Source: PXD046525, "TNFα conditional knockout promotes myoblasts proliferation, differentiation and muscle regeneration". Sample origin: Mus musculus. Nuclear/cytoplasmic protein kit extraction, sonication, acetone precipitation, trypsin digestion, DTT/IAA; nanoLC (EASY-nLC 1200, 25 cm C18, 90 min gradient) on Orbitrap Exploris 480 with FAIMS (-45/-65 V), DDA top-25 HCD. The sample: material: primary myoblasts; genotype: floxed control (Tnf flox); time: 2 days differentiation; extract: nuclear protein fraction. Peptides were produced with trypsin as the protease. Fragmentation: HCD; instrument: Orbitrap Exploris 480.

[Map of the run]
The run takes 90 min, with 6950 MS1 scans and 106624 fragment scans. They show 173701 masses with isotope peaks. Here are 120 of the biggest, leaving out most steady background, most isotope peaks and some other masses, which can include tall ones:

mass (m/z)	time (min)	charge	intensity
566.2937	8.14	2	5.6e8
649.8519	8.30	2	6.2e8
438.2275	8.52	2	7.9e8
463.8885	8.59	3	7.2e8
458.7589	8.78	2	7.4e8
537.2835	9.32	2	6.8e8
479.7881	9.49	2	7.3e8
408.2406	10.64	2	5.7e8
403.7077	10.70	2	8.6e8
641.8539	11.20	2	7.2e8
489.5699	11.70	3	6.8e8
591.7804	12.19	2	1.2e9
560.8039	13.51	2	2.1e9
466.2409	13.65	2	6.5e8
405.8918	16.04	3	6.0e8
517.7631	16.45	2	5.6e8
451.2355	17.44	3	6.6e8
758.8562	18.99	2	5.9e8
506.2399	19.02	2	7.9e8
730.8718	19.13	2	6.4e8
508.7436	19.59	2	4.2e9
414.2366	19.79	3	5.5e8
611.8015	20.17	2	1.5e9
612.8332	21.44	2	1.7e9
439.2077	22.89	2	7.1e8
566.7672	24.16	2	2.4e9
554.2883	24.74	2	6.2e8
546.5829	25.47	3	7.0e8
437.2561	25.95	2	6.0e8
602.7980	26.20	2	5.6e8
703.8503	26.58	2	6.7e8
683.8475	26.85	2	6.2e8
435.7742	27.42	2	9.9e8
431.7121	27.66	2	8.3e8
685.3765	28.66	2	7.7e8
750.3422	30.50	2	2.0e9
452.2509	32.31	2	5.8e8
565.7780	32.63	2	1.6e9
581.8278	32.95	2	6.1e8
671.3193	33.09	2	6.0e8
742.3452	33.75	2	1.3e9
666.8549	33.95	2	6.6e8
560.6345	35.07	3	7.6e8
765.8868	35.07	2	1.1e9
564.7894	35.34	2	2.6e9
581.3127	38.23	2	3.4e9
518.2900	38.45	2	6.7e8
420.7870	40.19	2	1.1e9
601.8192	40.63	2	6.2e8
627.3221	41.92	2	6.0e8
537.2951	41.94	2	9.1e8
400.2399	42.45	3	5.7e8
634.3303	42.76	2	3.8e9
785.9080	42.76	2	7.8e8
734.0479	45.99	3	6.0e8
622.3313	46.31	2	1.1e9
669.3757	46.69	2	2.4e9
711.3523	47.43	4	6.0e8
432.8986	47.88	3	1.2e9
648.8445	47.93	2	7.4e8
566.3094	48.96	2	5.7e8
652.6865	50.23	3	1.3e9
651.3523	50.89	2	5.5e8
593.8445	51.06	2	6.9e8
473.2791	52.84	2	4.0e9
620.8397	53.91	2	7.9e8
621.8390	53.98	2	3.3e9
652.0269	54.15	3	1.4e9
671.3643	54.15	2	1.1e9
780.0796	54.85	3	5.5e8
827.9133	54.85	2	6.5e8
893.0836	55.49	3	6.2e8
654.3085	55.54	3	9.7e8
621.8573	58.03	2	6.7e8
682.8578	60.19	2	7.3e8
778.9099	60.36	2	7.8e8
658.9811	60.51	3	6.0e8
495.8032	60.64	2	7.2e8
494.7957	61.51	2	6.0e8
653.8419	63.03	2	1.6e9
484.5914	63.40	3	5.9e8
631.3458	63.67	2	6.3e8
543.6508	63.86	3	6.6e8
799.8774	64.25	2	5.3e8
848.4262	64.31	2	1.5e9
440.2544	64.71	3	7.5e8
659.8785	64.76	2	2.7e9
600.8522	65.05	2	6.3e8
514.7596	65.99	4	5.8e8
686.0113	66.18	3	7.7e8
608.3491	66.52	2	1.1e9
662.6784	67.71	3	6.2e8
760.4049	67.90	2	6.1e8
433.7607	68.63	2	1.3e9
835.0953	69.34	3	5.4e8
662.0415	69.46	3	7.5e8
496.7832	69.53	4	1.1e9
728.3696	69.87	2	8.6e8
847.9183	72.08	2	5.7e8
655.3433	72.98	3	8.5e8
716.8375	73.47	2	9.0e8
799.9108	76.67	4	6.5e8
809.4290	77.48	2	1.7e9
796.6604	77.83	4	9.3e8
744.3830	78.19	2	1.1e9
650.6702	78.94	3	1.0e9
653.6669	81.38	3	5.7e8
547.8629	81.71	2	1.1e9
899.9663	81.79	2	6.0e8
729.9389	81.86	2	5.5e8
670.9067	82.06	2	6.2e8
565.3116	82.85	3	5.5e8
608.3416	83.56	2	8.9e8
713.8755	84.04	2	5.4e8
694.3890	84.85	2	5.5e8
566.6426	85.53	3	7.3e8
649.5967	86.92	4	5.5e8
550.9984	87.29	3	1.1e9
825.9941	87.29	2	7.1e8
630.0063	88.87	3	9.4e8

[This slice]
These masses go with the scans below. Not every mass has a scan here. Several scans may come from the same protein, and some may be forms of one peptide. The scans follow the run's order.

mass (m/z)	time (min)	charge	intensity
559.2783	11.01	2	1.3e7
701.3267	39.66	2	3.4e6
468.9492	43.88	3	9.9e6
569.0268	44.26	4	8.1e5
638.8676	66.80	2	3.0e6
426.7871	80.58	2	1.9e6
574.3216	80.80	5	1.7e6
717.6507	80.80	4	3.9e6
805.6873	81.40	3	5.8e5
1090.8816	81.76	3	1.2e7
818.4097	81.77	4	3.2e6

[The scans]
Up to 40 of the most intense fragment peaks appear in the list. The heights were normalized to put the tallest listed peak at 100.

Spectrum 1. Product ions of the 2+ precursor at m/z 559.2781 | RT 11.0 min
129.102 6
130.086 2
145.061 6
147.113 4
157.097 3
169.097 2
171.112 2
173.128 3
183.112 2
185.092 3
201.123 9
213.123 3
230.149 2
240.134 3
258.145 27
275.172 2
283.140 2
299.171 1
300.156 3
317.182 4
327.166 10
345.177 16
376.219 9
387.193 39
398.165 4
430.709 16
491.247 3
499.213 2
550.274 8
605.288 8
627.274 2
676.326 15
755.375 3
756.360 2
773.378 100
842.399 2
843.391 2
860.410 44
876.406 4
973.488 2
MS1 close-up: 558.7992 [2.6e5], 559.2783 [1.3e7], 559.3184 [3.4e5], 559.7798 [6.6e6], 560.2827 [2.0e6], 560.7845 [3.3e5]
Labelled peaks: 147.113: y(1)+, 275.172: y(3)+, 376.219: y(4)+, 491.247: y(5)+, 605.288: y(6)+, 676.326: y(7)+, 773.378: y(8)+, 387.193: y(8)++, 860.410: y(9)+, 430.709: y(9)++, 973.488: y(10)+, 145.061: b(2)+, 258.145: b(3)+, 345.177: b(4)+, 843.391: b(9)+, 129.102: y(1)-H2O+, 130.086: y(1)-NH3+, 201.123: y(2)-NH3+, 755.375: y(8)-H2O+, 756.360: y(8)-NH3+, 842.399: y(9)-H2O+, 240.134: b(3)-H2O+, 327.166: b(4)-H2O+, 230.149: a(3)+, 317.182: a(4)+, 550.274: parent-H2O++, 157.097: int(SP-CO), 169.097: int(PA), 171.112: int(GL), 185.092: int(SP), 283.140: int(PAN), 398.165: int(PAND), 499.213: int(PANDT)
Rank 1: SGLSPANDTGAK
Confidence: 0.99
Runners-up: none found
From: Glycylpeptide N-tetradecanoyltransferase 1 (Nmt1, O70310)

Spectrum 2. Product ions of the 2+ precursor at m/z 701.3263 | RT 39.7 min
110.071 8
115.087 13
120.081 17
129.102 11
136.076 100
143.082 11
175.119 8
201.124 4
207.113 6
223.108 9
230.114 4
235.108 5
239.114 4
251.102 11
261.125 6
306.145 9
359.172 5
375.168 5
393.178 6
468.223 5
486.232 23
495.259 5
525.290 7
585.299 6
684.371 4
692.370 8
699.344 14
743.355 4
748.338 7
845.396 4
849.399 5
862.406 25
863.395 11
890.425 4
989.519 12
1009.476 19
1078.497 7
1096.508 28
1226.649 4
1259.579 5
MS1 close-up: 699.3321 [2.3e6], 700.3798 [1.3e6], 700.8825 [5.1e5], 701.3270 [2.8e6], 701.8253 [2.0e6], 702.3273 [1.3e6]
Labelled peaks: 486.232: y(4)+, 585.299: y(5)+, 699.344: y(6)+, 862.406: y(7)+, 1009.476: y(8)+, 1096.508: y(9)+, 1259.579: y(10)+, 143.082: b(2)+, 306.145: b(3)+, 393.178: b(4)+, 230.114: y(2)-H2O+, 468.223: y(4)-H2O+, 1078.497: y(9)-H2O+, 375.168: b(4)-H2O+, 115.087: a(2)+, 207.113: int(AY-CO), 223.108: int(YS-CO), 235.108: int(AY), 239.114: int(HT), 251.102: int(YS), 110.071: imm. H, 120.081: imm. F, 136.076: imm. Y
Rank 1: AAYSFYNVHTQT
Confidence: 0.99
Runners-up: none found
From: Glycylpeptide N-tetradecanoyltransferase 1 (Nmt1, O70310)

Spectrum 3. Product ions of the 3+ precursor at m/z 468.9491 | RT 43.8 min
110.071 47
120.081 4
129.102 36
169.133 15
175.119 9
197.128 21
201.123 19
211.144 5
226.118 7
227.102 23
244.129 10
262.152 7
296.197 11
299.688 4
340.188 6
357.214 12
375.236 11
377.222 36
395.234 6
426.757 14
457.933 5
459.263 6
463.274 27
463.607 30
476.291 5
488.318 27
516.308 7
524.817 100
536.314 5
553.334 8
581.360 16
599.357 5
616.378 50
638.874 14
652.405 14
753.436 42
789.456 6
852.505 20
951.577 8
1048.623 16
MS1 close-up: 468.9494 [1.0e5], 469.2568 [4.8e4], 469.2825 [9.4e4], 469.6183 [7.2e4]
Labelled peaks: 175.119: y(1)+, 262.152: y(2)+, 375.236: y(3)+, 488.318: y(4)+, 616.378: y(5)+, 753.436: y(6)+, 377.222: y(6)++, 852.505: y(7)+, 426.757: y(7)++, 951.577: y(8)+, 476.291: y(8)++, 1048.623: y(9)+, 524.817: y(9)++, 581.360: y(10)++, 638.874: y(11)++, 244.129: b(2)+, 357.214: b(3)+, 553.334: b(5)+, 652.405: b(6)+, 789.456: b(7)+, 395.234: b(7)++, 459.263: b(8)++, 599.357: y(5)-NH3+, 299.688: y(5)-H2O++, 516.308: y(9)-NH3++, 226.118: b(2)-H2O+, 227.102: b(2)-NH3+, 340.188: b(3)-NH3+, 536.314: b(5)-NH3+, 463.274: parent-NH3+++, 169.133: int(PV-CO), 197.128: int(PV), 201.123: int(LS), 211.144: int(IP), 296.197: int(PVV), 110.071: imm. H, 463.607: parent-NH3+++ iso1
Rank 1: KDIPVVHQLLSR
Confidence: 0.99
Runners-up: none found
From: Glycylpeptide N-tetradecanoyltransferase 1 (Nmt1, O70310)

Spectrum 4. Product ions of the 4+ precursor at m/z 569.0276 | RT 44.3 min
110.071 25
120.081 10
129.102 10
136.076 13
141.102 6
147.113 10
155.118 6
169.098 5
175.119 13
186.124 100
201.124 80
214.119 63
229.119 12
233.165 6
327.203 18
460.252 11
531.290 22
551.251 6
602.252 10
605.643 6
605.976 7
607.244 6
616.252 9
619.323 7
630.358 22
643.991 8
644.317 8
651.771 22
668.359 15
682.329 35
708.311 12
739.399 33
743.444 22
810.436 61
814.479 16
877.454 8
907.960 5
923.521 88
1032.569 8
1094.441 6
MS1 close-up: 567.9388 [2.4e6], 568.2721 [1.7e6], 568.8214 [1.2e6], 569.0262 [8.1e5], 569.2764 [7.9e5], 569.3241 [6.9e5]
Labelled peaks: 175.119: y(1)+, 460.252: y(4)+, 531.290: y(5)+, 630.358: y(6)+, 743.444: y(7)+, 814.479: y(8)+, 907.960: y(17)++, 605.643: y(17)+++, 643.991: y(18)+++, 682.329: y(19)+++, 229.119: b(2)+, 201.124: a(2)+, 110.071: imm. H, 136.076: imm. Y, 605.976: y(17)+++ iso1
Rank 1: N[Deamidated]IDDGTSDRPYSHALVAGIDR
Confidence: 0.85
Runners-up: none found
From: Large ribosomal subunit protein eL27 (Rpl27, P61358)

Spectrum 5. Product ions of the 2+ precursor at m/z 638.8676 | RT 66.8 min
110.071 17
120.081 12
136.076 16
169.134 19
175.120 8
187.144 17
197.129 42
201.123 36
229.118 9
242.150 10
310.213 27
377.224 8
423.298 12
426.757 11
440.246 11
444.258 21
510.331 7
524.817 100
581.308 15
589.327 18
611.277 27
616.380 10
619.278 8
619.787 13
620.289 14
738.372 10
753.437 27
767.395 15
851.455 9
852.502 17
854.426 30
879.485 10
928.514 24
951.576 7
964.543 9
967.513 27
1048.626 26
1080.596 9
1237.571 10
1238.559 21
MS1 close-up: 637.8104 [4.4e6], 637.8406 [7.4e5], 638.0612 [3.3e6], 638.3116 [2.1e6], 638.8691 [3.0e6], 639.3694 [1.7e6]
Relative to scan 3, this peptide measures about 128.10 Da lighter. The peaks in common include scan 3's y(5)+, y(6)+, y(6)++, y(7)+, y(7)++, y(8)+, y(9)+ and y(9)++.
Labelled peaks: 175.120: y(1)+, 616.380: y(5)+, 753.437: y(6)+, 377.224: y(6)++, 852.502: y(7)+, 426.757: y(7)++, 951.576: y(8)+, 1048.626: y(9)+, 524.817: y(9)++, 229.118: b(2)+, 201.123: a(2)+, 310.213: int(IPV), 110.071: imm. H
Rank 1: DIPVVHQLLSR
Confidence: 0.90
Runners-up: none found
From: Glycylpeptide N-tetradecanoyltransferase 1 (Nmt1, O70310)

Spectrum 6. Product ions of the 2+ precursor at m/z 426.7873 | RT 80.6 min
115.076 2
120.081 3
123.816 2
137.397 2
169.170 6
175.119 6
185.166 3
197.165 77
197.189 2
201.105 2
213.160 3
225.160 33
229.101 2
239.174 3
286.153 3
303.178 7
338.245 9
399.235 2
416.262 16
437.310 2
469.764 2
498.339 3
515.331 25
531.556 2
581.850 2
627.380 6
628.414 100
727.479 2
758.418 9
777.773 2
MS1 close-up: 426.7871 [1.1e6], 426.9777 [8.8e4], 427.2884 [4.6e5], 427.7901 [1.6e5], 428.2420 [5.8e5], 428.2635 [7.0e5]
Labelled peaks: 175.119: y(1)+, 303.178: y(3)+, 416.262: y(4)+, 515.331: y(5)+, 628.414: y(6)+, 727.479: y(7)+, 225.160: b(2)+, 338.245: b(3)+, 437.310: b(4)+, 286.153: y(3)-NH3+, 399.235: y(4)-NH3+, 197.165: a(2)+, 185.166: int(VL-CO), 213.160: int(VL)
Rank 1: [Delta:H(2)C(2)]-VVLVLAGR
Confidence: 0.85
Runners-up: none found
From: Large ribosomal subunit protein eL27 (Rpl27, P61358)

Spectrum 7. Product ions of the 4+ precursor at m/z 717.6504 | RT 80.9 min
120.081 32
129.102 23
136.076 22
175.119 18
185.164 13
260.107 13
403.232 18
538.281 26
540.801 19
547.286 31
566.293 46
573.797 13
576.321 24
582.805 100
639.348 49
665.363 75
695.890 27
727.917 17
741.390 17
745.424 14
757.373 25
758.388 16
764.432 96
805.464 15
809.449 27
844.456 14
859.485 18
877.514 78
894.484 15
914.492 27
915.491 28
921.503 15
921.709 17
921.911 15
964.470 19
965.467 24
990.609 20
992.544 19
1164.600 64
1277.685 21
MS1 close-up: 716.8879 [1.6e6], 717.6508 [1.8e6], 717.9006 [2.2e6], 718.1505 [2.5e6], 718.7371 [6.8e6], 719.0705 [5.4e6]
Labelled peaks: 175.119: y(1)+, 914.492: y(8)+, 727.917: y(14)++, 809.449: y(15)++, 894.484: y(17)++, 639.348: y(18)+++, 805.464: b(7)+, 403.232: b(7)++, 540.801: b(9)++, 576.321: b(10)++, 120.081: b(2)-NH3++, 136.076: imm. Y, 915.491: y(8)+ iso1
Rank 1: RVHLEGIFQAVYTAGVVLPKPVGTC[Carbamidomethyl]R
Confidence: 0.90
Runners-up: none found
From: Glycylpeptide N-tetradecanoyltransferase 1 (Nmt1, O70310)

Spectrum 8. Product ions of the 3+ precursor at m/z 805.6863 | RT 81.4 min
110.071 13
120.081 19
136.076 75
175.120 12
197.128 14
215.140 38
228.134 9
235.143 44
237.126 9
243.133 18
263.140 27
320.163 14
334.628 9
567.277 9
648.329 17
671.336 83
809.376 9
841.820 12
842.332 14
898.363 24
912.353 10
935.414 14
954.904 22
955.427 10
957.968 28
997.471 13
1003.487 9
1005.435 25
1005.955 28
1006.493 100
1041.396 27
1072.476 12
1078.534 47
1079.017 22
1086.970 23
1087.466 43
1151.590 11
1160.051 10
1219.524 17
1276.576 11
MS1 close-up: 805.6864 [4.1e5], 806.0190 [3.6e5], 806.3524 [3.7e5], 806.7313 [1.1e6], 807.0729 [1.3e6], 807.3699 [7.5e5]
Labelled peaks: 175.120: y(1)+, 567.277: y(4)+, 912.353: y(7)+, 1041.396: y(8)+, 841.820: y(13)++, 898.363: y(14)++, 954.904: y(15)++, 1005.435: y(16)++, 1086.970: y(17)++, 243.133: b(2)+, 215.140: a(2)+, 120.081: imm. F, 136.076: imm. Y, 1087.466: y(17)++ iso1
Rank 1: ELYTLLNENYVEDDDNMFR with a sodium ion in place of a proton (+21.982 Da) (unlocalised)
Confidence: 0.90
Runners-up: none found
From: Glycylpeptide N-tetradecanoyltransferase 1 (Nmt1, O70310) (or a close relative)

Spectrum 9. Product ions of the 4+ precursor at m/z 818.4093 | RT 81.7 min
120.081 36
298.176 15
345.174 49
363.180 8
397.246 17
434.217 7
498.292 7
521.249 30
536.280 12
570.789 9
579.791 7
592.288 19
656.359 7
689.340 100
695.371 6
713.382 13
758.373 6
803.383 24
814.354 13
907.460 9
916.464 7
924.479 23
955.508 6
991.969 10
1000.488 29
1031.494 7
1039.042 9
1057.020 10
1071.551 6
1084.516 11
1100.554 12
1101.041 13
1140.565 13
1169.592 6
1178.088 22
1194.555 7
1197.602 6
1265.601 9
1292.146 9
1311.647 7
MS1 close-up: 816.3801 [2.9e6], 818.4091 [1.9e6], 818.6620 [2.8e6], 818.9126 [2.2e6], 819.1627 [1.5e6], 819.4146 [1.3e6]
Labelled peaks: 363.180: y(3)+, 434.217: y(4)+, 521.249: y(5)+, 592.288: y(6)+, 689.340: y(7)+, 345.174: y(7)++, 803.383: y(8)+, 916.464: y(9)+, 1031.494: y(10)+, 1194.555: y(11)+, 1265.601: y(12)+, 758.373: y(14)++, 907.460: y(17)++, 1000.488: y(19)++, 1057.020: y(20)++, 1100.554: y(21)++, 298.176: b(3)+, 397.246: b(4)+, 498.292: b(5)+, 656.359: b(7)+, 713.382: b(8)+, 924.479: b(10)+, 1071.551: b(11)+, 1039.042: b(21)++, 1178.088: b(23)++, 991.969: y(19)-NH3++, 695.371: b(8)-H2O+, 1140.565: b(12)-H2O+, 1311.647: b(14)-NH3+, 120.081: imm. F
Rank 1: TPVVTGTGPNFSLGELQGHLAYDLNPASAGMR
Confidence: 0.95
Runners-up: none found
From: Nuclear factor 1 C-type (Nfic, P70255)

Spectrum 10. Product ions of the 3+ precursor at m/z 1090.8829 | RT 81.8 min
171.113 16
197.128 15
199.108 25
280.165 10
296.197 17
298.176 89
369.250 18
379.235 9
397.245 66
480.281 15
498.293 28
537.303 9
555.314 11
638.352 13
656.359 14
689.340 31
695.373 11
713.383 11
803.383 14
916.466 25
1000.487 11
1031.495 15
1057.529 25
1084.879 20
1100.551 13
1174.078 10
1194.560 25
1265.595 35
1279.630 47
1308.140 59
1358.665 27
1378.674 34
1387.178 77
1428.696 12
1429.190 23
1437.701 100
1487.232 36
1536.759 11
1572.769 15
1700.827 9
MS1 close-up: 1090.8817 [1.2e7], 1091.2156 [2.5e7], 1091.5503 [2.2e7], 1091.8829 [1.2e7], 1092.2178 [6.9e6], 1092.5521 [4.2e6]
Same neutral mass as scan 9, in a different charge state and at about the same time. The peaks in common include scan 9's y(7)+, y(8)+, y(9)+, y(10)+, y(11)+, y(12)+, y(19)++ and y(21)++.
Labelled peaks: 689.340: y(7)+, 803.383: y(8)+, 916.466: y(9)+, 1031.495: y(10)+, 1194.560: y(11)+, 1265.595: y(12)+, 1378.674: y(13)+, 1572.769: y(15)+, 1700.827: y(16)+, 1000.487: y(19)++, 1100.551: y(21)++, 1174.078: y(22)++, 1279.630: y(24)++, 1308.140: y(25)++, 1358.665: y(26)++, 1387.178: y(27)++, 1437.701: y(28)++, 1487.232: y(29)++, 1536.759: y(30)++, 199.108: b(2)+, 298.176: b(3)+, 397.245: b(4)+, 498.293: b(5)+, 555.314: b(6)+, 656.359: b(7)+, 713.383: b(8)+, 1428.696: y(28)-H2O++, 1429.190: y(28)-NH3++, 280.165: b(3)-H2O+, 379.235: b(4)-H2O+, 480.281: b(5)-H2O+, 537.303: b(6)-H2O+, 638.352: b(7)-H2O+, 695.373: b(8)-H2O+, 171.113: a(2)+, 369.250: a(4)+, 1084.879: parent-H2O+++, 197.128: int(PV), 296.197: int(PVV)
Rank 1: TPVVTGTGPNFSLGELQGHLAYDLNPASAGMR
Confidence: 0.99
Runners-up: none found
From: Nuclear factor 1 C-type (Nfic, P70255)

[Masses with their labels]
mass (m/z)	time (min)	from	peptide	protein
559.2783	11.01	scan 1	SGLSPANDTGAK	Nmt1
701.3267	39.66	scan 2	AAYSFYNVHTQT	Nmt1
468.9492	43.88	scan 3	KDIPVVHQLLSR	Nmt1
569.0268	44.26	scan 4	N[Deamidated]IDDGTSDRPYSHALVAGIDR	Rpl27
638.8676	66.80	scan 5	DIPVVHQLLSR	Nmt1
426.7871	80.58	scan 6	[Delta:H(2)C(2)]-VVLVLAGR	Rpl27
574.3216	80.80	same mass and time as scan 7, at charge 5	RVHLEGIFQAVYTAGVVLPKPVGTC[Carbamidomethyl]R	Nmt1
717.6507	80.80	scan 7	RVHLEGIFQAVYTAGVVLPKPVGTC[Carbamidomethyl]R	Nmt1
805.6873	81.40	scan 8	ELYTLLNENYVEDDDNMFR with a sodium ion in place of a proton (+21.982 Da); the site is not settled	Nmt1 (or a close relative)
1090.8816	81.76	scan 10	TPVVTGTGPNFSLGELQGHLAYDLNPASAGMR	Nfic
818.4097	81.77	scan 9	TPVVTGTGPNFSLGELQGHLAYDLNPASAGMR	Nfic

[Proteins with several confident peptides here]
- Scans 1, 2, 3, 5, 7 and 8: 6 peptides of Glycylpeptide N-tetradecanoyltransferase 1 (Nmt1, O70310). These scans cover residues 44-55, 171-189, 270-295, 344-355 and 418-429 of its 496 residues. 1 of the peptides could also come from a close relative.
- Scans 4 and 6: 2 peptides of Large ribosomal subunit protein eL27 (Rpl27, P61358). These scans cover residues 10-17 and 28-48 of its 136 residues.